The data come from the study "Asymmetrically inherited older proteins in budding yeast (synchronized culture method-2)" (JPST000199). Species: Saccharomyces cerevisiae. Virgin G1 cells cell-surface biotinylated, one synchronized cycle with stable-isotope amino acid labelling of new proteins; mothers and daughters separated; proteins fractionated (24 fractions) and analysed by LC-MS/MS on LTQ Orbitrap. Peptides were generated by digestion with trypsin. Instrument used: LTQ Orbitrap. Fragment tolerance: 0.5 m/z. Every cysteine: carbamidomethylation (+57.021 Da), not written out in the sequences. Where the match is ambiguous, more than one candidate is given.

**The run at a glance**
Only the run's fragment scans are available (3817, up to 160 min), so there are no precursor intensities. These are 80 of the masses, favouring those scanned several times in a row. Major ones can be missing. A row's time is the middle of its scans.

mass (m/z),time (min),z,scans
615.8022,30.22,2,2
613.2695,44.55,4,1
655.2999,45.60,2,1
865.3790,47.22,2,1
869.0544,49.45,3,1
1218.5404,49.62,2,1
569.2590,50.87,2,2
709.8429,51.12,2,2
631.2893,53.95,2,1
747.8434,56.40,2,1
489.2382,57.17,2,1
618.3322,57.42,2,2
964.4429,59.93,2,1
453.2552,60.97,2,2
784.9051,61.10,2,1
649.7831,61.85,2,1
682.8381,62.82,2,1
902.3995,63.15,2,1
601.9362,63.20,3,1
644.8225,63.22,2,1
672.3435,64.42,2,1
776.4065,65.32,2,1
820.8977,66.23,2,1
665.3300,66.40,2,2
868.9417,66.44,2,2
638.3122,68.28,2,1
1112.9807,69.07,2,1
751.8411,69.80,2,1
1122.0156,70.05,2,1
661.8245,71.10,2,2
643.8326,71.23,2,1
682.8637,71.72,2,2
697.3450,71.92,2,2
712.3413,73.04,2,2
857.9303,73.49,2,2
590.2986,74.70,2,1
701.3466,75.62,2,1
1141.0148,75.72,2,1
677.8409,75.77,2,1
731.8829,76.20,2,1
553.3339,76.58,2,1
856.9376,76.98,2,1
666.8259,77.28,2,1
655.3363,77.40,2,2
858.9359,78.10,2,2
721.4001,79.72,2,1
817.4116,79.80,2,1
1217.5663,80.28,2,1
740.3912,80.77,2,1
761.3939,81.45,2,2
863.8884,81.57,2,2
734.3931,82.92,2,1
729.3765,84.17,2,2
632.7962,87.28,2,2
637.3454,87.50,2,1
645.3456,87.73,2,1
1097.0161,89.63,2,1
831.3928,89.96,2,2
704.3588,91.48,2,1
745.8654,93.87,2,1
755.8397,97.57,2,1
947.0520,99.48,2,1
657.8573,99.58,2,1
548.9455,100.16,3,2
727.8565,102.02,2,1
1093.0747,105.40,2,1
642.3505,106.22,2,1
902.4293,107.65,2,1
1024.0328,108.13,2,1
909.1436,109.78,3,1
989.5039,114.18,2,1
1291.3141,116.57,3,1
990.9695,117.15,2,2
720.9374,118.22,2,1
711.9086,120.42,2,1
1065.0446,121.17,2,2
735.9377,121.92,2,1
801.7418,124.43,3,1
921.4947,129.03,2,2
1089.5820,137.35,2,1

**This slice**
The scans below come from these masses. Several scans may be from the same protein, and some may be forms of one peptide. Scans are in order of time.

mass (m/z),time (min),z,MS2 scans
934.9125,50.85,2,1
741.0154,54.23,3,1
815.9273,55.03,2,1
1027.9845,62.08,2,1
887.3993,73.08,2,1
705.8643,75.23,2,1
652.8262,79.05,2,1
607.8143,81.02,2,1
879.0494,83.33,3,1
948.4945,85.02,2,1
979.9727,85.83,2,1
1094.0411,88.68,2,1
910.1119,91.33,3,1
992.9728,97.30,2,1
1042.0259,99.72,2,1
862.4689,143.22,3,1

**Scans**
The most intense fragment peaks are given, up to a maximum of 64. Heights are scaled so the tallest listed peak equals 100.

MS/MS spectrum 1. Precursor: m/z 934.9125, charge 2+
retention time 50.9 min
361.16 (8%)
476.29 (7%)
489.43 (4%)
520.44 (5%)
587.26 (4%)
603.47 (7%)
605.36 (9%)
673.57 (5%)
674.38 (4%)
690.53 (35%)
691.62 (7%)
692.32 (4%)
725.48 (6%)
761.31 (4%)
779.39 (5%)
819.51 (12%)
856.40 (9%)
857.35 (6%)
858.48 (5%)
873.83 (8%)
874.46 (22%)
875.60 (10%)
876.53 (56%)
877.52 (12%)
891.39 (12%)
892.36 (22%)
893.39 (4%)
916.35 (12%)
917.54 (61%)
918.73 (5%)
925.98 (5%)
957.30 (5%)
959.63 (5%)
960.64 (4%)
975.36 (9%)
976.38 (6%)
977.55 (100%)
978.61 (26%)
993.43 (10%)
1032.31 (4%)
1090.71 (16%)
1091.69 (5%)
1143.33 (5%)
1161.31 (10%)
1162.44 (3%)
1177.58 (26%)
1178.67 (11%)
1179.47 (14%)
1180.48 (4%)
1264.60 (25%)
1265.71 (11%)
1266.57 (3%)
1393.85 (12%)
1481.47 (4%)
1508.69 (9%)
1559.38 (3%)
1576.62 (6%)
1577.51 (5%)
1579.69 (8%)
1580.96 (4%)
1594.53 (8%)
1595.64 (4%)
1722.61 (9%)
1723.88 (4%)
Putative IDs:
* CEADESSITGESNTIQK - 99%
Source protein: Calcium-transporting ATPase 2 (PMC1, P38929)
Peaks accounted for:
361.16 (8%) b3
476.29 (7%) b4
489.43 (4%) y4
520.44 (5%) none
587.26 (4%) b5-H2O
603.47 (7%) y5
605.36 (9%) b5
673.57 (5%) none
674.38 (4%) none
690.53 (35%) y6
691.62 (7%) y6 isotope
692.32 (4%) b6
725.48 (6%) none
761.31 (4%) b7-H2O
779.39 (5%) b7
819.51 (12%) y7
856.40 (9%) none
857.35 (6%) none
858.48 (5%) none
873.83 (8%) none
874.46 (22%) b8-H2O
875.60 (10%) b8-H2O isotope
876.53 (56%) y8
877.52 (12%) y8 isotope
891.39 (12%) none
892.36 (22%) b8
893.39 (4%) b8 isotope
916.35 (12%) none
917.54 (61%) none
918.73 (5%) none
925.98 (5%) precursor-H2O 2+
957.30 (5%) none
959.63 (5%) y9-H2O
960.64 (4%) none
975.36 (9%) b9-H2O
976.38 (6%) b9-H2O isotope
977.55 (100%) y9
978.61 (26%) y9 isotope
993.43 (10%) b9
1032.31 (4%) b10-H2O
1090.71 (16%) y10
1091.69 (5%) y10 isotope
1143.33 (5%) none
1161.31 (10%) b11-H2O
1162.44 (3%) b11-H2O isotope
1177.58 (26%) y11
1178.67 (11%) y11 isotope
1179.47 (14%) b11
1180.48 (4%) b11 isotope
1264.60 (25%) y12
1265.71 (11%) y12 isotope
1266.57 (3%) none
1393.85 (12%) y13
1481.47 (4%) b14
1508.69 (9%) y14
1559.38 (3%) none
1576.62 (6%) b15-H2O
1577.51 (5%) b15-H2O isotope
1579.69 (8%) y15
1580.96 (4%) none
1594.53 (8%) b15
1595.64 (4%) b15 isotope
1722.61 (9%) b16
1723.88 (4%) none

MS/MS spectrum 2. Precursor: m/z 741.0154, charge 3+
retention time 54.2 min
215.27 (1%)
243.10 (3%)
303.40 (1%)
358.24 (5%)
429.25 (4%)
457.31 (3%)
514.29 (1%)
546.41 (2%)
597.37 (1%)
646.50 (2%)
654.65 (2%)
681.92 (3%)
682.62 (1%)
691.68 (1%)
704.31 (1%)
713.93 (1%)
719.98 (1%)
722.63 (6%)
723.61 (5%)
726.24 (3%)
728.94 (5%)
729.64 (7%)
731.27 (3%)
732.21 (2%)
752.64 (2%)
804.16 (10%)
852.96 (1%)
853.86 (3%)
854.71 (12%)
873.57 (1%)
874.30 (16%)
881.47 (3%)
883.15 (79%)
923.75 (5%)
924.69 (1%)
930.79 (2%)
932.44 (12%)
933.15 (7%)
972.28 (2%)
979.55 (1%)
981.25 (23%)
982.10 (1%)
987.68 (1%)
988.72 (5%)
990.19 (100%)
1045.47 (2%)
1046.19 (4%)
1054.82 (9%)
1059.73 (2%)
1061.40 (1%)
Putative IDs:
* IEDVGTEDATEHATSLNEQR(+6.02) - 99%
Source protein: Protein SAP1 (SAP1, P39955)
Peaks accounted for:
215.27 (1%) none
243.10 (3%) b2
303.40 (1%) none
358.24 (5%) b3
429.25 (4%) a4
457.31 (3%) b4
514.29 (1%) none
546.41 (2%) none
597.37 (1%) none
646.50 (2%) y11 2+
654.65 (2%) none
681.92 (3%) y12 2+
682.62 (1%) none
691.68 (1%) none
704.31 (1%) none
713.93 (1%) none
719.98 (1%) none
722.63 (6%) none
723.61 (5%) none
726.24 (3%) none
728.94 (5%) none
729.64 (7%) none
731.27 (3%) none
732.21 (2%) none
752.64 (2%) none
804.16 (10%) y14 2+
852.96 (1%) none
853.86 (3%) none
854.71 (12%) y15 2+
873.57 (1%) none
874.30 (16%) y16-H2O 2+ or y16-NH3 2+
881.47 (3%) none
883.15 (79%) y16 2+
923.75 (5%) none
924.69 (1%) none
930.79 (2%) none
932.44 (12%) y17 2+
933.15 (7%) none
972.28 (2%) none
979.55 (1%) none
981.25 (23%) y18-H2O 2+
982.10 (1%) none
987.68 (1%) none
988.72 (5%) none
990.19 (100%) y18 2+
1045.47 (2%) none
1046.19 (4%) none
1054.82 (9%) y19 2+
1059.73 (2%) none
1061.40 (1%) none

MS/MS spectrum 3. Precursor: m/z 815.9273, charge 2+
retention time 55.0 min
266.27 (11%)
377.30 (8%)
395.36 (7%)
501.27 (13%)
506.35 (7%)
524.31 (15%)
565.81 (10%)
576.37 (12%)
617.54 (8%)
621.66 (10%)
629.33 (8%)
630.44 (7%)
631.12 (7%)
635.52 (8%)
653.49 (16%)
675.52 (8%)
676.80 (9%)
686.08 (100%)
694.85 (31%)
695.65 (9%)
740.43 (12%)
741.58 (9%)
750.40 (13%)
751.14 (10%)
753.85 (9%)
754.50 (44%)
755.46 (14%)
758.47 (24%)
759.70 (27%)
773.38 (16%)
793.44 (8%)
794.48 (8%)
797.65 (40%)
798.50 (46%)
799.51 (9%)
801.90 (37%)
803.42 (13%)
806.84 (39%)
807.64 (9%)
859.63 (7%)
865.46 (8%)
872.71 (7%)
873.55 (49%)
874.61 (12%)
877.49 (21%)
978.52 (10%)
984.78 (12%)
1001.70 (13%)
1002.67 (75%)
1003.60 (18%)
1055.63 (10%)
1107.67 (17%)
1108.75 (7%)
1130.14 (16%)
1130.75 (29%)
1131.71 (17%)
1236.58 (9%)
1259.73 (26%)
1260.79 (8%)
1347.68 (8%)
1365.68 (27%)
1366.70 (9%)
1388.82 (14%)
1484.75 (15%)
Putative IDs:
* IEEEK(+6.02)ELTEEELK(+6.02) - 98%
Source protein: Ubiquitin carboxyl-terminal hydrolase RPN11 (RPN11, P43588)
Peaks accounted for:
266.27 (11%) y2
377.30 (8%) y3-H2O
395.36 (7%) y3
501.27 (13%) b4
506.35 (7%) y4-H2O
524.31 (15%) y4
565.81 (10%) y9 2+
576.37 (12%) none
617.54 (8%) b5-H2O
621.66 (10%) none
629.33 (8%) none
630.44 (7%) none
631.12 (7%) none
635.52 (8%) b5
653.49 (16%) y5
675.52 (8%) none
676.80 (9%) none
686.08 (100%) y11-H2O 2+
694.85 (31%) y11 2+
695.65 (9%) none
740.43 (12%) none
741.58 (9%) none
750.40 (13%) none
751.14 (10%) none
753.85 (9%) none
754.50 (44%) y6
755.46 (14%) y6 isotope
758.47 (24%) none
759.70 (27%) y12 2+
773.38 (16%) none
793.44 (8%) none
794.48 (8%) none
797.65 (40%) none
798.50 (46%) none
799.51 (9%) none
801.90 (37%) none
803.42 (13%) none
806.84 (39%) precursor-H2O 2+
807.64 (9%) none
859.63 (7%) b7-H2O
865.46 (8%) none
872.71 (7%) none
873.55 (49%) none
874.61 (12%) none
877.49 (21%) b7
978.52 (10%) b8
984.78 (12%) none
1001.70 (13%) none
1002.67 (75%) none
1003.60 (18%) none
1055.63 (10%) none
1107.67 (17%) b9
1108.75 (7%) b9 isotope
1130.14 (16%) none
1130.75 (29%) y9
1131.71 (17%) y9 isotope
1236.58 (9%) b10
1259.73 (26%) y10
1260.79 (8%) y10 isotope
1347.68 (8%) b11-H2O
1365.68 (27%) b11
1366.70 (9%) b11 isotope
1388.82 (14%) y11
1484.75 (15%) none

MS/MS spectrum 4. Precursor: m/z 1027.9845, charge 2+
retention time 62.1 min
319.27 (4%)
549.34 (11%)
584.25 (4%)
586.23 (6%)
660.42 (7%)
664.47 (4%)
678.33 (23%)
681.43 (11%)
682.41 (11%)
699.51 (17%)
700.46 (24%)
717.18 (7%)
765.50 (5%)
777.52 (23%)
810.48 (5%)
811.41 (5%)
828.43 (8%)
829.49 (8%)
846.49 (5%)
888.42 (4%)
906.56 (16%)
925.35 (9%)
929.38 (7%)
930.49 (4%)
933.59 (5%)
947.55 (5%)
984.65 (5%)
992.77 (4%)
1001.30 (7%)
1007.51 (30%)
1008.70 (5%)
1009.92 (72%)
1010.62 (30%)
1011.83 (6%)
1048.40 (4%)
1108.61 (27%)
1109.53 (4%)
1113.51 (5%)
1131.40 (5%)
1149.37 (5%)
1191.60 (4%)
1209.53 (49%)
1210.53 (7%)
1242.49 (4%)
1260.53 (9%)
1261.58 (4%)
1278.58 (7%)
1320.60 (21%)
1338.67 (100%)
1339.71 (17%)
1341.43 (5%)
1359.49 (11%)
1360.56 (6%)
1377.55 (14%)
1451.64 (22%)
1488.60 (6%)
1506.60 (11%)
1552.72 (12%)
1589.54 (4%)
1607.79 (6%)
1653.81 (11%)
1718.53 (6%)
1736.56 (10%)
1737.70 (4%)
Putative IDs:
* GNTETTIETTTEVETETAK - 99%
Source protein: Uncharacterized protein YPR063C (YPR063C, Q12160)
Peaks accounted for:
319.27 (4%) y3
549.34 (11%) y5
584.25 (4%) none
586.23 (6%) b6-H2O
660.42 (7%) y6-H2O
664.47 (4%) none
678.33 (23%) y6
681.43 (11%) none
682.41 (11%) none
699.51 (17%) b7-H2O
700.46 (24%) b7-NH3
717.18 (7%) none
765.50 (5%) none
777.52 (23%) y7
810.48 (5%) none
811.41 (5%) none
828.43 (8%) b8-H2O
829.49 (8%) b8-NH3
846.49 (5%) b8
888.42 (4%) y8-H2O
906.56 (16%) y8
925.35 (9%) none
929.38 (7%) b9-H2O
930.49 (4%) none
933.59 (5%) none
947.55 (5%) b9
984.65 (5%) none
992.77 (4%) none
1001.30 (7%) none
1007.51 (30%) y9
1008.70 (5%) y9 isotope
1009.92 (72%) none
1010.62 (30%) none
1011.83 (6%) none
1048.40 (4%) b10
1108.61 (27%) y10
1109.53 (4%) y10 isotope
1113.51 (5%) none
1131.40 (5%) b11-H2O
1149.37 (5%) b11
1191.60 (4%) y11-H2O
1209.53 (49%) y11
1210.53 (7%) y11 isotope
1242.49 (4%) none
1260.53 (9%) b12-H2O
1261.58 (4%) none
1278.58 (7%) b12
1320.60 (21%) y12-H2O
1338.67 (100%) y12
1339.71 (17%) y12 isotope
1341.43 (5%) none
1359.49 (11%) b13-H2O
1360.56 (6%) none
1377.55 (14%) b13
1451.64 (22%) y13
1488.60 (6%) b14-H2O
1506.60 (11%) b14
1552.72 (12%) y14
1589.54 (4%) none
1607.79 (6%) b15
1653.81 (11%) y15
1718.53 (6%) none
1736.56 (10%) b16
1737.70 (4%) b16 isotope

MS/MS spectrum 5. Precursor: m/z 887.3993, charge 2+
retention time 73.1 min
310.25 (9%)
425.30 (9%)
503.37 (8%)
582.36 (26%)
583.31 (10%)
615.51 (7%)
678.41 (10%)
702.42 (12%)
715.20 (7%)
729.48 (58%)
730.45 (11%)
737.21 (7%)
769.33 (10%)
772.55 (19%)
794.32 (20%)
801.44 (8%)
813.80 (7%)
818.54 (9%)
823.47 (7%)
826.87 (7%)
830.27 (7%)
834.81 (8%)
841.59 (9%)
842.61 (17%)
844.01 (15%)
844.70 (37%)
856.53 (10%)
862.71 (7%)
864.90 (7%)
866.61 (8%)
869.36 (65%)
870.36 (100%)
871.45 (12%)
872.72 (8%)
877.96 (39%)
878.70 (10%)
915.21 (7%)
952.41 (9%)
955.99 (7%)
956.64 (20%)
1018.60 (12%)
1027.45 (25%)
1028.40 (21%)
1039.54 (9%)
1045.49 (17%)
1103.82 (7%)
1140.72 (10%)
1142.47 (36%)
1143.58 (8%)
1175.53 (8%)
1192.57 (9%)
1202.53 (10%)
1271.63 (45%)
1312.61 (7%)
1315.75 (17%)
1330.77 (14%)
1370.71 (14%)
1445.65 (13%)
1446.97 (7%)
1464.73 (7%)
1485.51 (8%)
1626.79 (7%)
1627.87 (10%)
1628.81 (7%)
Putative IDs:
* NSSDVEDANIFSNAYK - 99%
Source protein: Anaphase-promoting complex subunit 5 (APC5, Q08683)
Peaks accounted for:
310.25 (9%) y2
425.30 (9%) none
503.37 (8%) b5
582.36 (26%) y5
583.31 (10%) y5 isotope
615.51 (7%) b6-NH3
678.41 (10%) none
702.42 (12%) none
715.20 (7%) none
729.48 (58%) y6
730.45 (11%) y6 isotope
737.21 (7%) none
769.33 (10%) none
772.55 (19%) none
794.32 (20%) none
801.44 (8%) b8-NH3
813.80 (7%) none
818.54 (9%) b8
823.47 (7%) none
826.87 (7%) none
830.27 (7%) none
834.81 (8%) none
841.59 (9%) none
842.61 (17%) y7
844.01 (15%) none
844.70 (37%) none
856.53 (10%) none
862.71 (7%) none
864.90 (7%) none
866.61 (8%) none
869.36 (65%) none
870.36 (100%) none
871.45 (12%) none
872.72 (8%) none
877.96 (39%) precursor-H2O 2+
878.70 (10%) none
915.21 (7%) b9-NH3
952.41 (9%) none
955.99 (7%) none
956.64 (20%) y8
1018.60 (12%) none
1027.45 (25%) y9 or b10-H2O
1028.40 (21%) none
1039.54 (9%) none
1045.49 (17%) b10
1103.82 (7%) none
1140.72 (10%) none
1142.47 (36%) y10
1143.58 (8%) y10 isotope
1175.53 (8%) b11-NH3
1192.57 (9%) b11
1202.53 (10%) none
1271.63 (45%) y11
1312.61 (7%) none
1315.75 (17%) none
1330.77 (14%) none
1370.71 (14%) y12
1445.65 (13%) none
1446.97 (7%) none
1464.73 (7%) b14
1485.51 (8%) none
1626.79 (7%) none
1627.87 (10%) b15
1628.81 (7%) b15 isotope

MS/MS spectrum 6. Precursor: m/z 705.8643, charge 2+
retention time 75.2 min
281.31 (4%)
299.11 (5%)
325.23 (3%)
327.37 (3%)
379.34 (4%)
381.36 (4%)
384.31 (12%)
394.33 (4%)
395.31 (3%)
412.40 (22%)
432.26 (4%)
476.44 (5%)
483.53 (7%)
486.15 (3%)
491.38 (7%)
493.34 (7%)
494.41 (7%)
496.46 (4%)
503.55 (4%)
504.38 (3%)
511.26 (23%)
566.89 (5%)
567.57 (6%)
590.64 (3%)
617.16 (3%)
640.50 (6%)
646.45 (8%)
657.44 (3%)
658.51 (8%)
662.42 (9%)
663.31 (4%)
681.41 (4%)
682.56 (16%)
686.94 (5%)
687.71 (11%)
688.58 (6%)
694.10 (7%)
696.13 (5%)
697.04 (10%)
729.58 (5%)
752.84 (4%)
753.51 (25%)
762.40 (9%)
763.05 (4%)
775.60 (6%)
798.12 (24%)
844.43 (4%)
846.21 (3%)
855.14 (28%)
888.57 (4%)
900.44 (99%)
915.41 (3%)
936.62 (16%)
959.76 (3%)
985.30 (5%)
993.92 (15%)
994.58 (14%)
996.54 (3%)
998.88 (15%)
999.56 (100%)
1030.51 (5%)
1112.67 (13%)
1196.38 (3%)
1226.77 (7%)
Putative IDs:
* SPNIVFADADLDK(+6.02) - 99%
Source protein: Aldehyde dehydrogenase 5, mitochondrial (ALD5, P40047)
Peaks accounted for:
281.31 (4%) b3-H2O
299.11 (5%) b3
325.23 (3%) none
327.37 (3%) none
379.34 (4%) none
381.36 (4%) y3
384.31 (12%) a4
394.33 (4%) b4-H2O
395.31 (3%) none
412.40 (22%) b4
432.26 (4%) none
476.44 (5%) none
483.53 (7%) a5
486.15 (3%) none
491.38 (7%) none
493.34 (7%) b5-H2O
494.41 (7%) b5-NH3
496.46 (4%) y4
503.55 (4%) none
504.38 (3%) none
511.26 (23%) b5
566.89 (5%) none
567.57 (6%) y5
590.64 (3%) none
617.16 (3%) none
640.50 (6%) b6-H2O
646.45 (8%) none
657.44 (3%) none
658.51 (8%) b6
662.42 (9%) y12 2+
663.31 (4%) none
681.41 (4%) none
682.56 (16%) y6
686.94 (5%) none
687.71 (11%) none
688.58 (6%) none
694.10 (7%) none
696.13 (5%) none
697.04 (10%) precursor-H2O 2+
729.58 (5%) b7
752.84 (4%) none
753.51 (25%) y7
762.40 (9%) none
763.05 (4%) none
775.60 (6%) none
798.12 (24%) none
844.43 (4%) b8
846.21 (3%) none
855.14 (28%) none
888.57 (4%) none
900.44 (99%) y8
915.41 (3%) none
936.62 (16%) none
959.76 (3%) none
985.30 (5%) none
993.92 (15%) none
994.58 (14%) none
996.54 (3%) none
998.88 (15%) none
999.56 (100%) y9
1030.51 (5%) b10
1112.67 (13%) y10
1196.38 (3%) none
1226.77 (7%) y11

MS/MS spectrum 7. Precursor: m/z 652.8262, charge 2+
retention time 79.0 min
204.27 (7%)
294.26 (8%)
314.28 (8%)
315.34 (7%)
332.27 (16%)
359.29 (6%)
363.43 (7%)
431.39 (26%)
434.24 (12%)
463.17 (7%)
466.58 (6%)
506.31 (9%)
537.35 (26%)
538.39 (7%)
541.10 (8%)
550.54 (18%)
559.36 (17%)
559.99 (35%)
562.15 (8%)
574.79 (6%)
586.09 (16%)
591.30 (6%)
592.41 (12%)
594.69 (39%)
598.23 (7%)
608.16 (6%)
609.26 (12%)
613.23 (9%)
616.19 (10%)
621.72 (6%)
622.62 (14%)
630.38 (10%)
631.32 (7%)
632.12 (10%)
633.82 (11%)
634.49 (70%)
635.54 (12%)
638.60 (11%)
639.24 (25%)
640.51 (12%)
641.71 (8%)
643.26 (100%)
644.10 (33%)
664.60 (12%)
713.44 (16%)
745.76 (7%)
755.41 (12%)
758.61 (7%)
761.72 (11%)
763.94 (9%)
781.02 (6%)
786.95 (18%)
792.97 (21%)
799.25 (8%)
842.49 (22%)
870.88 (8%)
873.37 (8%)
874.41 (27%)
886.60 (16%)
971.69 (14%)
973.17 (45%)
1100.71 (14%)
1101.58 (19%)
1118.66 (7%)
Putative IDs:
* DAFEEYLVQGK(+6.02) - 98%
Source protein: Uncharacterized protein YMR196W (YMR196W, Q04336)
Peaks accounted for:
204.27 (7%) none
294.26 (8%) none
314.28 (8%) none
315.34 (7%) none
332.27 (16%) none
359.29 (6%) none
363.43 (7%) none
431.39 (26%) none
434.24 (12%) none
463.17 (7%) b4
466.58 (6%) none
506.31 (9%) none
537.35 (26%) none
538.39 (7%) none
541.10 (8%) none
550.54 (18%) y5
559.36 (17%) none
559.99 (35%) y9 2+
562.15 (8%) none
574.79 (6%) none
586.09 (16%) none
591.30 (6%) none
592.41 (12%) b5
594.69 (39%) none
598.23 (7%) none
608.16 (6%) none
609.26 (12%) none
613.23 (9%) none
616.19 (10%) none
621.72 (6%) none
622.62 (14%) none
630.38 (10%) none
631.32 (7%) none
632.12 (10%) none
633.82 (11%) none
634.49 (70%) none
635.54 (12%) none
638.60 (11%) none
639.24 (25%) none
640.51 (12%) none
641.71 (8%) none
643.26 (100%) none
644.10 (33%) none
664.60 (12%) none
713.44 (16%) y6
745.76 (7%) none
755.41 (12%) b6
758.61 (7%) none
761.72 (11%) none
763.94 (9%) none
781.02 (6%) none
786.95 (18%) none
792.97 (21%) none
799.25 (8%) none
842.49 (22%) y7
870.88 (8%) none
873.37 (8%) none
874.41 (27%) none
886.60 (16%) none
971.69 (14%) y8
973.17 (45%) none
1100.71 (14%) y9-H2O
1101.58 (19%) y9-NH3
1118.66 (7%) y9

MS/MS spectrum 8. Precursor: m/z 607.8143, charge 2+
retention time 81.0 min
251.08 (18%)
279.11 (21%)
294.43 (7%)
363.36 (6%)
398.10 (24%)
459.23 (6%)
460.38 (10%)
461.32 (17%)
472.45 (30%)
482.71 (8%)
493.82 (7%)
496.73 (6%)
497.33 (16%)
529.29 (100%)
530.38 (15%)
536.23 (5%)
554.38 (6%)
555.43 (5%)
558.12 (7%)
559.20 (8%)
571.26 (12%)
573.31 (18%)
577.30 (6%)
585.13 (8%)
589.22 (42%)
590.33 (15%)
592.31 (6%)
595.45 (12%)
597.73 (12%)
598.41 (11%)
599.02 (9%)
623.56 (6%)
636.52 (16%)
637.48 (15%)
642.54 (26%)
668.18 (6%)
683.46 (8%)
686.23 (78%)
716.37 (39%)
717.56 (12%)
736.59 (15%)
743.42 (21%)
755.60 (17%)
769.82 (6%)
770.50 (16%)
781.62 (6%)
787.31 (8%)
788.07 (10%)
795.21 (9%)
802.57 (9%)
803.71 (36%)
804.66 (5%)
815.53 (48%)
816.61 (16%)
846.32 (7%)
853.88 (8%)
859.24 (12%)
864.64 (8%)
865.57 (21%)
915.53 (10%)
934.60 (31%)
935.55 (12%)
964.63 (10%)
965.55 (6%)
Putative IDs:
* DLACLLGPEAR - 99%
Source protein: Protein adenylyltransferase SelO, mitochondrial (FMP40, Q08968)
Peaks accounted for:
251.08 (18%) none
279.11 (21%) none
294.43 (7%) none
363.36 (6%) none
398.10 (24%) none
459.23 (6%) none
460.38 (10%) b4
461.32 (17%) none
472.45 (30%) y4
482.71 (8%) none
493.82 (7%) y9 2+
496.73 (6%) none
497.33 (16%) none
529.29 (100%) y5
530.38 (15%) y5 isotope
536.23 (5%) none
554.38 (6%) none
555.43 (5%) none
558.12 (7%) none
559.20 (8%) none
571.26 (12%) none
573.31 (18%) b5
577.30 (6%) none
585.13 (8%) none
589.22 (42%) none
590.33 (15%) none
592.31 (6%) none
595.45 (12%) none
597.73 (12%) none
598.41 (11%) none
599.02 (9%) precursor-H2O 2+
623.56 (6%) none
636.52 (16%) none
637.48 (15%) none
642.54 (26%) y6
668.18 (6%) none
683.46 (8%) none
686.23 (78%) b6
716.37 (39%) none
717.56 (12%) none
736.59 (15%) none
743.42 (21%) b7
755.60 (17%) y7
769.82 (6%) none
770.50 (16%) none
781.62 (6%) none
787.31 (8%) none
788.07 (10%) none
795.21 (9%) none
802.57 (9%) none
803.71 (36%) none
804.66 (5%) none
815.53 (48%) none
816.61 (16%) none
846.32 (7%) none
853.88 (8%) none
859.24 (12%) none
864.64 (8%) none
865.57 (21%) none
915.53 (10%) y8
934.60 (31%) none
935.55 (12%) none
964.63 (10%) none
965.55 (6%) none

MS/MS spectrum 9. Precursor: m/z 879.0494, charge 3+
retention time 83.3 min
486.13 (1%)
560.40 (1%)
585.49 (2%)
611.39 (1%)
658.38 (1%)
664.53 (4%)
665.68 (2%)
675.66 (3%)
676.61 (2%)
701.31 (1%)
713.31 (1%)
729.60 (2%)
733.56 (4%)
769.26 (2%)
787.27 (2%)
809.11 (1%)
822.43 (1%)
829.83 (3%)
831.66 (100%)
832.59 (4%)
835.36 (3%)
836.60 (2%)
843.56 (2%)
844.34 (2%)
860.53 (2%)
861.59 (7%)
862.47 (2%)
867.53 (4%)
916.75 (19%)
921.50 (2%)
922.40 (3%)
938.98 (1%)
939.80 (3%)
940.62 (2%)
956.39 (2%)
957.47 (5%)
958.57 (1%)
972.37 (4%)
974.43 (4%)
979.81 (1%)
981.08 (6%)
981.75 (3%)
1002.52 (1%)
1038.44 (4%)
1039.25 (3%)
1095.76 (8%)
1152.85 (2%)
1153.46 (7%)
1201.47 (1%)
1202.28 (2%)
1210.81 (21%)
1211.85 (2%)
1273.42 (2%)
Putative IDs:
* TNDDNDEGIPVDEYHFCQYLGK(+6.02) - 99%
Source protein: Glucan 1,3-beta-glucosidase I/II (EXG1, P23776)
Peaks accounted for:
486.13 (1%) none
560.40 (1%) none
585.49 (2%) none
611.39 (1%) none
658.38 (1%) none
664.53 (4%) none
665.68 (2%) none
675.66 (3%) none
676.61 (2%) none
701.31 (1%) none
713.31 (1%) none
729.60 (2%) none
733.56 (4%) y11 2+
769.26 (2%) none
787.27 (2%) none
809.11 (1%) none
822.43 (1%) none
829.83 (3%) none
831.66 (100%) y13 2+
832.59 (4%) none
835.36 (3%) none
836.60 (2%) none
843.56 (2%) none
844.34 (2%) none
860.53 (2%) none
861.59 (7%) b8
862.47 (2%) b8 isotope
867.53 (4%) none
916.75 (19%) y15 2+
921.50 (2%) y7
922.40 (3%) none
938.98 (1%) none
939.80 (3%) none
940.62 (2%) none
956.39 (2%) none
957.47 (5%) b9-NH3
958.57 (1%) b9-NH3 isotope
972.37 (4%) none
974.43 (4%) b9
979.81 (1%) none
981.08 (6%) y16 2+
981.75 (3%) none
1002.52 (1%) none
1038.44 (4%) none
1039.25 (3%) none
1095.76 (8%) y18 2+
1152.85 (2%) none
1153.46 (7%) none
1201.47 (1%) none
1202.28 (2%) none
1210.81 (21%) y20 2+
1211.85 (2%) none
1273.42 (2%) none

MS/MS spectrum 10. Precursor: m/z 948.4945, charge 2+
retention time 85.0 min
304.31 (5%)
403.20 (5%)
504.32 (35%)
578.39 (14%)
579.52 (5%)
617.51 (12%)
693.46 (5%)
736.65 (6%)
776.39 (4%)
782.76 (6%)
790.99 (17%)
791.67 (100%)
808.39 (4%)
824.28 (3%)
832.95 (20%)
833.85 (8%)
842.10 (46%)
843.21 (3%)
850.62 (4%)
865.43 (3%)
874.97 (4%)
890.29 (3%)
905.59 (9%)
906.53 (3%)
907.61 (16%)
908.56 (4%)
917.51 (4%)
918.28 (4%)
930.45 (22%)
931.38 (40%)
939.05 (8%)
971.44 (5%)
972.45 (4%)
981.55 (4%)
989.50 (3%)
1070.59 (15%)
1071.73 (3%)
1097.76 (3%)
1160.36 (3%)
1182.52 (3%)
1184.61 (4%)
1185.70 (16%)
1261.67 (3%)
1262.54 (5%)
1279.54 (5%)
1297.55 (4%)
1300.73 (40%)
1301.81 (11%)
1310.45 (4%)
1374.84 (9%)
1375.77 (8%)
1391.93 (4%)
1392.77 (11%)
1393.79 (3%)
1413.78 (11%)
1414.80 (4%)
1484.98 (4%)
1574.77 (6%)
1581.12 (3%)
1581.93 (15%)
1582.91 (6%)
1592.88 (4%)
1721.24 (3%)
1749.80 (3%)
Putative IDs:
* VNTPAIDDYGNLITVER(+6.02) - 98%
Source protein: Activator of SKN7 protein 10 (ASK10, P48361)
Peaks accounted for:
304.31 (5%) none
403.20 (5%) none
504.32 (35%) none
578.39 (14%) b6-H2O
579.52 (5%) none
617.51 (12%) none
693.46 (5%) b7-H2O
736.65 (6%) y6
776.39 (4%) none
782.76 (6%) none
790.99 (17%) none
791.67 (100%) y14 2+
808.39 (4%) b8-H2O
824.28 (3%) none
832.95 (20%) y15-H2O 2+
833.85 (8%) none
842.10 (46%) y15 2+
843.21 (3%) none
850.62 (4%) y7
865.43 (3%) none
874.97 (4%) none
890.29 (3%) none
905.59 (9%) none
906.53 (3%) none
907.61 (16%) y8
908.56 (4%) y8 isotope
917.51 (4%) none
918.28 (4%) none
930.45 (22%) none
931.38 (40%) none
939.05 (8%) none
971.44 (5%) b9-H2O
972.45 (4%) none
981.55 (4%) none
989.50 (3%) b9
1070.59 (15%) y9
1071.73 (3%) y9 isotope
1097.76 (3%) none
1160.36 (3%) none
1182.52 (3%) none
1184.61 (4%) none
1185.70 (16%) y10
1261.67 (3%) none
1262.54 (5%) none
1279.54 (5%) none
1297.55 (4%) none
1300.73 (40%) y11
1301.81 (11%) y11 isotope
1310.45 (4%) none
1374.84 (9%) none
1375.77 (8%) none
1391.93 (4%) none
1392.77 (11%) none
1393.79 (3%) none
1413.78 (11%) y12
1414.80 (4%) y12 isotope
1484.98 (4%) y13
1574.77 (6%) none
1581.12 (3%) none
1581.93 (15%) y14
1582.91 (6%) y14 isotope
1592.88 (4%) none
1721.24 (3%) none
1749.80 (3%) none

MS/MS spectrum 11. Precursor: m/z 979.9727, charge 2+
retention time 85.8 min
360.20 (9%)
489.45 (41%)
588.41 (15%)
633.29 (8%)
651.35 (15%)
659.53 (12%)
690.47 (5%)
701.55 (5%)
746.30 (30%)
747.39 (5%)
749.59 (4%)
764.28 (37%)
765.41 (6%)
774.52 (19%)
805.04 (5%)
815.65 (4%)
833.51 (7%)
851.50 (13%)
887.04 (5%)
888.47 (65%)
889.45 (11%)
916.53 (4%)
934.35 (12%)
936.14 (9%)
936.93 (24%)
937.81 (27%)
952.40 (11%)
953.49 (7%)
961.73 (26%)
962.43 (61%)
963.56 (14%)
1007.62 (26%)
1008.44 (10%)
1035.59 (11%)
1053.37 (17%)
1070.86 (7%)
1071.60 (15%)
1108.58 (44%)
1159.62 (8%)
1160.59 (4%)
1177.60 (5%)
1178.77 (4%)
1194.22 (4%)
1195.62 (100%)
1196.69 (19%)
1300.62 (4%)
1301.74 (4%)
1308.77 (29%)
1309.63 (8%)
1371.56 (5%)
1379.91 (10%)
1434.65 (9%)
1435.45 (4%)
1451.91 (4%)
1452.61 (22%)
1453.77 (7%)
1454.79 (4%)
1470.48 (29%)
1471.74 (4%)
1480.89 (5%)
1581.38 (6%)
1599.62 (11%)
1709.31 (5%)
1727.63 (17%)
Putative IDs:
* GEYETAISTLNDAVEQGR(+6.02) - 90%
Source protein: Heat shock protein STI1 (STI1, P15705)
Peaks accounted for:
360.20 (9%) none
489.45 (41%) none
588.41 (15%) none
633.29 (8%) b6-H2O
651.35 (15%) b6
659.53 (12%) none
690.47 (5%) y13 2+
701.55 (5%) none
746.30 (30%) b7-H2O
747.39 (5%) none
749.59 (4%) none
764.28 (37%) b7
765.41 (6%) b7 isotope
774.52 (19%) none
805.04 (5%) none
815.65 (4%) none
833.51 (7%) b8-H2O
851.50 (13%) b8
887.04 (5%) y16 2+
888.47 (65%) none
889.45 (11%) none
916.53 (4%) none
934.35 (12%) none
936.14 (9%) none
936.93 (24%) none
937.81 (27%) none
952.40 (11%) b9
953.49 (7%) b9 isotope
961.73 (26%) none
962.43 (61%) none
963.56 (14%) none
1007.62 (26%) y9
1008.44 (10%) y9 isotope
1035.59 (11%) none
1053.37 (17%) none
1070.86 (7%) none
1071.60 (15%) none
1108.58 (44%) y10
1159.62 (8%) none
1160.59 (4%) none
1177.60 (5%) y11-H2O
1178.77 (4%) y11-H2O isotope
1194.22 (4%) none
1195.62 (100%) y11
1196.69 (19%) y11 isotope
1300.62 (4%) none
1301.74 (4%) none
1308.77 (29%) y12
1309.63 (8%) y12 isotope
1371.56 (5%) none
1379.91 (10%) y13
1434.65 (9%) none
1435.45 (4%) none
1451.91 (4%) none
1452.61 (22%) none
1453.77 (7%) none
1454.79 (4%) none
1470.48 (29%) none
1471.74 (4%) none
1480.89 (5%) y14
1581.38 (6%) none
1599.62 (11%) none
1709.31 (5%) none
1727.63 (17%) none

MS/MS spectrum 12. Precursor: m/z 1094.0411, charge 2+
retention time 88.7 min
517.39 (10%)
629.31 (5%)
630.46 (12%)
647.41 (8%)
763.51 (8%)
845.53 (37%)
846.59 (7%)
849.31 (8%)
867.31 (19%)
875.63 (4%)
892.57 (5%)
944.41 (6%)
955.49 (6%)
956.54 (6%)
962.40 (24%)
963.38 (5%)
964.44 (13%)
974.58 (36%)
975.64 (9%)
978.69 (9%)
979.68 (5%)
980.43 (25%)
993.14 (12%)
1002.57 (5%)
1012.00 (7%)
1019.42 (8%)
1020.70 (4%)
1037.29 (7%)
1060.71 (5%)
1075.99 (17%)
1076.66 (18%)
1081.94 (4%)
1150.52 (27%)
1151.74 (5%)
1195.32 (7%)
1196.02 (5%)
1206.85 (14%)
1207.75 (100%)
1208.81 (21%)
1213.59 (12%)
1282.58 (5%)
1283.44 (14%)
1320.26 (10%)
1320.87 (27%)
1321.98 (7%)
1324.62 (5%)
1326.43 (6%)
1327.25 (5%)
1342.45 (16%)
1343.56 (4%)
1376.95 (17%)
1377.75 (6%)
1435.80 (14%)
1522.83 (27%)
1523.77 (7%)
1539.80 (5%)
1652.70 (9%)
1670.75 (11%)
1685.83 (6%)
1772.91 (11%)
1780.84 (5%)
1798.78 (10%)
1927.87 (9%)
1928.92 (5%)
Putative IDs:
* SPTESYSDIGGLESQIQEIK(+6.02) - 90%
Source protein: 26S proteasome regulatory subunit 4 homolog (RPT2, P40327)
Peaks accounted for:
517.39 (10%) none
629.31 (5%) none
630.46 (12%) none
647.41 (8%) b6-H2O
763.51 (8%) none
845.53 (37%) none
846.59 (7%) none
849.31 (8%) b8-H2O
867.31 (19%) b8
875.63 (4%) none
892.57 (5%) none
944.41 (6%) none
955.49 (6%) none
956.54 (6%) none
962.40 (24%) b9-H2O
963.38 (5%) b9-H2O isotope
964.44 (13%) none
974.58 (36%) none
975.64 (9%) none
978.69 (9%) none
979.68 (5%) none
980.43 (25%) b9 or y8
993.14 (12%) y18-H2O 2+
1002.57 (5%) none
1012.00 (7%) none
1019.42 (8%) b10-H2O
1020.70 (4%) none
1037.29 (7%) b10
1060.71 (5%) none
1075.99 (17%) none
1076.66 (18%) y9-NH3 or b11-H2O
1081.94 (4%) none
1150.52 (27%) y10
1151.74 (5%) none
1195.32 (7%) none
1196.02 (5%) none
1206.85 (14%) none
1207.75 (100%) y11
1208.81 (21%) y11 isotope
1213.59 (12%) none
1282.58 (5%) none
1283.44 (14%) none
1320.26 (10%) none
1320.87 (27%) y12
1321.98 (7%) y12 isotope
1324.62 (5%) none
1326.43 (6%) none
1327.25 (5%) none
1342.45 (16%) none
1343.56 (4%) none
1376.95 (17%) none
1377.75 (6%) none
1435.80 (14%) y13
1522.83 (27%) y14
1523.77 (7%) none
1539.80 (5%) none
1652.70 (9%) none
1670.75 (11%) none
1685.83 (6%) y15
1772.91 (11%) y16
1780.84 (5%) none
1798.78 (10%) none
1927.87 (9%) none
1928.92 (5%) none

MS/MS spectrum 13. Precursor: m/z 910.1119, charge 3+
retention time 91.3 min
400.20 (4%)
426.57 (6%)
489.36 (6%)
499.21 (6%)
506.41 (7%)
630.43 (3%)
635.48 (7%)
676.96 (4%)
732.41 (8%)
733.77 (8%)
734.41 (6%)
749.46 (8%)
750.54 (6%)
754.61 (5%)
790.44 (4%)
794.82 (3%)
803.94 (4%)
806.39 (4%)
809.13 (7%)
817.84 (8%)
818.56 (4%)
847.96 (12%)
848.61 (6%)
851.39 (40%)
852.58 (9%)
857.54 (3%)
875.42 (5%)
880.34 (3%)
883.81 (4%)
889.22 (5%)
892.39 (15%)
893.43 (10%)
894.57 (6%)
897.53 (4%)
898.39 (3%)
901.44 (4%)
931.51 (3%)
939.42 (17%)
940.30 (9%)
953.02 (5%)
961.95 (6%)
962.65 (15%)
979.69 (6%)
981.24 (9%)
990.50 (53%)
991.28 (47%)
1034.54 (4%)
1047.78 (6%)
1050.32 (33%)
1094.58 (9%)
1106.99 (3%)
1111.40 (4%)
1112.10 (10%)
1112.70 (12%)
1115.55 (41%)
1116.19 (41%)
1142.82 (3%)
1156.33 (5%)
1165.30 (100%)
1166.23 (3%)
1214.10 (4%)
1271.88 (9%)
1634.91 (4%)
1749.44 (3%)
Putative IDs:
* GENVVMLGEVDIDK(+6.02)EDQPLEAMER(+6.02) - 90%
Source protein: LSM1-LSM7 complex subunit LSM1 (LSM1, P47017)
Peaks accounted for:
400.20 (4%) b4
426.57 (6%) none
489.36 (6%) none
499.21 (6%) b5
506.41 (7%) none
630.43 (3%) b6
635.48 (7%) none
676.96 (4%) none
732.41 (8%) none
733.77 (8%) none
734.41 (6%) none
749.46 (8%) none
750.54 (6%) none
754.61 (5%) none
790.44 (4%) none
794.82 (3%) none
803.94 (4%) none
806.39 (4%) none
809.13 (7%) none
817.84 (8%) b15 2+
818.56 (4%) none
847.96 (12%) none
848.61 (6%) none
851.39 (40%) y7
852.58 (9%) y7 isotope
857.54 (3%) none
875.42 (5%) b16 2+
880.34 (3%) none
883.81 (4%) none
889.22 (5%) none
892.39 (15%) none
893.43 (10%) none
894.57 (6%) none
897.53 (4%) none
898.39 (3%) none
901.44 (4%) a9
931.51 (3%) none
939.42 (17%) b17 2+
940.30 (9%) none
953.02 (5%) none
961.95 (6%) none
962.65 (15%) y8-NH3
979.69 (6%) none
981.24 (9%) none
990.50 (53%) none
991.28 (47%) none
1034.54 (4%) none
1047.78 (6%) none
1050.32 (33%) y18 2+
1094.58 (9%) y9
1106.99 (3%) none
1111.40 (4%) none
1112.10 (10%) none
1112.70 (12%) none
1115.55 (41%) y19 2+
1116.19 (41%) none
1142.82 (3%) none
1156.33 (5%) none
1165.30 (100%) y20 2+
1166.23 (3%) none
1214.10 (4%) none
1271.88 (9%) y22 2+
1634.91 (4%) b15
1749.44 (3%) none

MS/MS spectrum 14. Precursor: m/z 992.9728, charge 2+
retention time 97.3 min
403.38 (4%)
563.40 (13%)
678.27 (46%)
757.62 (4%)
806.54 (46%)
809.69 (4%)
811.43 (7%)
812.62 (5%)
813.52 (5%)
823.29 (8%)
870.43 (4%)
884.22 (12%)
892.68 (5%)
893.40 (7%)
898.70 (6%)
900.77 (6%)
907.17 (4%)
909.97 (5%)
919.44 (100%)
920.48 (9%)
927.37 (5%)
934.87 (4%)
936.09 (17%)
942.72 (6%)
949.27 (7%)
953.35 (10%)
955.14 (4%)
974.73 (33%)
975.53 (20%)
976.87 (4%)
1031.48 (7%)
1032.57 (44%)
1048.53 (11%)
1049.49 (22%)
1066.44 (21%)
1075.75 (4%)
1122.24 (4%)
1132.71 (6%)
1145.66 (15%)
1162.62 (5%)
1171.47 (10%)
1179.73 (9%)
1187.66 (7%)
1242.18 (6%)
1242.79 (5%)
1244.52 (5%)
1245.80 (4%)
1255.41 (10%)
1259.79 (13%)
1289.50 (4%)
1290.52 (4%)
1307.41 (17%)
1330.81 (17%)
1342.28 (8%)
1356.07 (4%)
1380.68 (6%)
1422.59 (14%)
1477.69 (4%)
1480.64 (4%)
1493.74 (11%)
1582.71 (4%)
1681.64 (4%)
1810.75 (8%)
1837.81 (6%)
Putative IDs:
* TFDQYANLILQDCVER - 99%
Source protein: LSM1-LSM7 complex subunit LSM1 (LSM1, P47017)
Peaks accounted for:
403.38 (4%) y3
563.40 (13%) y4
678.27 (46%) y5
757.62 (4%) none
806.54 (46%) y6
809.69 (4%) none
811.43 (7%) y13 2+
812.62 (5%) none
813.52 (5%) none
823.29 (8%) b7-NH3
870.43 (4%) none
884.22 (12%) none
892.68 (5%) none
893.40 (7%) none
898.70 (6%) none
900.77 (6%) none
907.17 (4%) none
909.97 (5%) none
919.44 (100%) y7
920.48 (9%) y7 isotope
927.37 (5%) none
934.87 (4%) none
936.09 (17%) none
942.72 (6%) y15 2+
949.27 (7%) none
953.35 (10%) b8
955.14 (4%) none
974.73 (33%) none
975.53 (20%) none
976.87 (4%) none
1031.48 (7%) none
1032.57 (44%) y8
1048.53 (11%) b9-H2O
1049.49 (22%) b9-NH3
1066.44 (21%) b9
1075.75 (4%) none
1122.24 (4%) none
1132.71 (6%) none
1145.66 (15%) y9
1162.62 (5%) b10-NH3
1171.47 (10%) none
1179.73 (9%) b10
1187.66 (7%) none
1242.18 (6%) none
1242.79 (5%) none
1244.52 (5%) none
1245.80 (4%) none
1255.41 (10%) none
1259.79 (13%) y10
1289.50 (4%) none
1290.52 (4%) b11-NH3
1307.41 (17%) b11
1330.81 (17%) y11
1342.28 (8%) none
1356.07 (4%) none
1380.68 (6%) none
1422.59 (14%) b12
1477.69 (4%) none
1480.64 (4%) none
1493.74 (11%) y12
1582.71 (4%) b13
1681.64 (4%) b14
1810.75 (8%) b15
1837.81 (6%) none

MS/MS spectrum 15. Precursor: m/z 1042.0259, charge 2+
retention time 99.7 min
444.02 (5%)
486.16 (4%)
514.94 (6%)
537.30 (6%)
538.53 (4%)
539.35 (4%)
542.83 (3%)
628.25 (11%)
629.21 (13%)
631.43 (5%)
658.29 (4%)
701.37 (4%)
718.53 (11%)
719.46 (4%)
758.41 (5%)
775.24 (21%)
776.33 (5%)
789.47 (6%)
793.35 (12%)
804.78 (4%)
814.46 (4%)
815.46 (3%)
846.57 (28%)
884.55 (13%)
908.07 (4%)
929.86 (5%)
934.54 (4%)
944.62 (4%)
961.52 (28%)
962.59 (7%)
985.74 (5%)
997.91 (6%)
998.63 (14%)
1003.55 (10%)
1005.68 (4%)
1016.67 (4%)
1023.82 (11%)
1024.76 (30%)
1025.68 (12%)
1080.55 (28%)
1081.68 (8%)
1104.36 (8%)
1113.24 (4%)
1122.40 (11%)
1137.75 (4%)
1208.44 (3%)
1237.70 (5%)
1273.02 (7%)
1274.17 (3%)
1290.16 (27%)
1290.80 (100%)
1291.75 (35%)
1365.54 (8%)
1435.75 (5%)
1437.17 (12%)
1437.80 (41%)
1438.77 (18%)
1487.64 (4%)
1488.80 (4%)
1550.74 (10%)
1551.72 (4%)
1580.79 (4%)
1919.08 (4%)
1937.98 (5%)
Putative IDs:
* ESVGCIFPILDGASQNEIK(+6.02) - 80%
Source protein: Uncharacterized protein YBR053C (YBR053C, P38235), if the peptide is right
Peaks accounted for:
444.02 (5%) none
486.16 (4%) none
514.94 (6%) none
537.30 (6%) none
538.53 (4%) none
539.35 (4%) none
542.83 (3%) none
628.25 (11%) b6-H2O
629.21 (13%) none
631.43 (5%) none
658.29 (4%) none
701.37 (4%) none
718.53 (11%) none
719.46 (4%) none
758.41 (5%) none
775.24 (21%) b7-H2O
776.33 (5%) b7-H2O isotope
789.47 (6%) none
793.35 (12%) b7
804.78 (4%) none
814.46 (4%) none
815.46 (3%) none
846.57 (28%) none
884.55 (13%) y16 2+
908.07 (4%) none
929.86 (5%) none
934.54 (4%) none
944.62 (4%) none
961.52 (28%) none
962.59 (7%) none
985.74 (5%) none
997.91 (6%) none
998.63 (14%) none
1003.55 (10%) b9
1005.68 (4%) none
1016.67 (4%) none
1023.82 (11%) none
1024.76 (30%) none
1025.68 (12%) none
1080.55 (28%) y10
1081.68 (8%) y10 isotope
1104.36 (8%) none
1113.24 (4%) none
1122.40 (11%) none
1137.75 (4%) none
1208.44 (3%) none
1237.70 (5%) none
1273.02 (7%) none
1274.17 (3%) none
1290.16 (27%) none
1290.80 (100%) y12
1291.75 (35%) y12 isotope
1365.54 (8%) none
1435.75 (5%) none
1437.17 (12%) none
1437.80 (41%) y13
1438.77 (18%) y13 isotope
1487.64 (4%) none
1488.80 (4%) none
1550.74 (10%) y14
1551.72 (4%) y14 isotope
1580.79 (4%) none
1919.08 (4%) none
1937.98 (5%) none

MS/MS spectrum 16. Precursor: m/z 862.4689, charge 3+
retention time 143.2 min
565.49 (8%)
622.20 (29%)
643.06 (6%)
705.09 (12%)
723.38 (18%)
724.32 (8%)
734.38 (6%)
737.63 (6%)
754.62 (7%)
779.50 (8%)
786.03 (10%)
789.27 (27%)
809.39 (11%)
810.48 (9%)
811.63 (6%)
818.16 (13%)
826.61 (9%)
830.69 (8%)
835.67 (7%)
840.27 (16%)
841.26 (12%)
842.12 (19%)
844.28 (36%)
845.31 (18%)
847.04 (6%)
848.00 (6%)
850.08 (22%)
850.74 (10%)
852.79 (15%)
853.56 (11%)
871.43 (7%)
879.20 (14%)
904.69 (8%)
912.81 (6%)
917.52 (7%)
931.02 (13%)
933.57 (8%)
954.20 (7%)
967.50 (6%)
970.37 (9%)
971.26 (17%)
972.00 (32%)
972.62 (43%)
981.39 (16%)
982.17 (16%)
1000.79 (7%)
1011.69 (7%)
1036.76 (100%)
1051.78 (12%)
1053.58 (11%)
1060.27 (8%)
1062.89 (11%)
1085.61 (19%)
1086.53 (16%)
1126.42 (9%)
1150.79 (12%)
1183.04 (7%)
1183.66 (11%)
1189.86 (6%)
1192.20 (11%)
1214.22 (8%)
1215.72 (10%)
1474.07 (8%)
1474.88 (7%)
Putative IDs:
* STTIIQTVSPPSPPLDVHATPLASR - 60%
Source protein: Homeobox protein YOX1 (YOX1, P34161), if the peptide is right
Peaks accounted for:
565.49 (8%) none
622.20 (29%) none
643.06 (6%) none
705.09 (12%) none
723.38 (18%) none
724.32 (8%) none
734.38 (6%) none
737.63 (6%) none
754.62 (7%) none
779.50 (8%) y15 2+
786.03 (10%) none
789.27 (27%) none
809.39 (11%) none
810.48 (9%) none
811.63 (6%) none
818.16 (13%) b16 2+
826.61 (9%) none
830.69 (8%) none
835.67 (7%) none
840.27 (16%) none
841.26 (12%) none
842.12 (19%) none
844.28 (36%) b8
845.31 (18%) b8 isotope
847.04 (6%) none
848.00 (6%) none
850.08 (22%) none
850.74 (10%) none
852.79 (15%) none
853.56 (11%) none
871.43 (7%) y17 2+
879.20 (14%) none
904.69 (8%) none
912.81 (6%) none
917.52 (7%) none
931.02 (13%) none
933.57 (8%) none
954.20 (7%) none
967.50 (6%) none
970.37 (9%) none
971.26 (17%) y19 2+ or b19 2+
972.00 (32%) none
972.62 (43%) none
981.39 (16%) none
982.17 (16%) none
1000.79 (7%) none
1011.69 (7%) none
1036.76 (100%) none
1051.78 (12%) none
1053.58 (11%) none
1060.27 (8%) none
1062.89 (11%) none
1085.61 (19%) none
1086.53 (16%) none
1126.42 (9%) none
1150.79 (12%) none
1183.04 (7%) none
1183.66 (11%) none
1189.86 (6%) none
1192.20 (11%) none
1214.22 (8%) none
1215.72 (10%) none
1474.07 (8%) none
1474.88 (7%) none

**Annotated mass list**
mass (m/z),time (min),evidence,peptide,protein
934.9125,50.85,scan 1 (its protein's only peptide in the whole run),CEADESSITGESNTIQK,PMC1 (rests on one peptide)
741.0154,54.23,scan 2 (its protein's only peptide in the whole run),IEDVGTEDATEHATSLNEQR(+6.02),SAP1 (rests on one peptide)
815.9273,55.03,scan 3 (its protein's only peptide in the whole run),IEEEK(+6.02)ELTEEELK(+6.02),RPN11 (rests on one peptide)
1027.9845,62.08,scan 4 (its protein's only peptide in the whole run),GNTETTIETTTEVETETAK,YPR063C (rests on one peptide)
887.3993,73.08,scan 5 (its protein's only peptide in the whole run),NSSDVEDANIFSNAYK,APC5 (rests on one peptide)
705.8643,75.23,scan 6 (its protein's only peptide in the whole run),SPNIVFADADLDK(+6.02),ALD5 (rests on one peptide)
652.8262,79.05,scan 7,DAFEEYLVQGK(+6.02),YMR196W
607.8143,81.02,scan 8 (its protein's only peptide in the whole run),DLACLLGPEAR,FMP40 (rests on one peptide)
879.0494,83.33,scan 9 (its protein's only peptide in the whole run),TNDDNDEGIPVDEYHFCQYLGK(+6.02),EXG1 (rests on one peptide)
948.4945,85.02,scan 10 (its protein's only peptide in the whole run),VNTPAIDDYGNLITVER(+6.02),ASK10 (rests on one peptide)
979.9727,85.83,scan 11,GEYETAISTLNDAVEQGR(+6.02),STI1
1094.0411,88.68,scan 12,SPTESYSDIGGLESQIQEIK(+6.02),RPT2
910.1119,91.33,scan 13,GENVVMLGEVDIDK(+6.02)EDQPLEAMER(+6.02),LSM1
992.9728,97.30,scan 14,TFDQYANLILQDCVER,LSM1
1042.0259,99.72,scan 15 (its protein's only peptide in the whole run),ESVGCIFPILDGASQNEIK(+6.02) (uncertain),"YBR053C, if the peptide is right (rests on one peptide)"
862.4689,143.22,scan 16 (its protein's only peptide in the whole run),STTIIQTVSPPSPPLDVHATPLASR (uncertain),"YOX1, if the peptide is right (rests on one peptide)"

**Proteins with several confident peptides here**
- Scans 13 and 14: 2 peptides of LSM1-LSM7 complex subunit LSM1 (LSM1, P47017). These scans cover residues 70-85 and 106-129 of its 172 residues.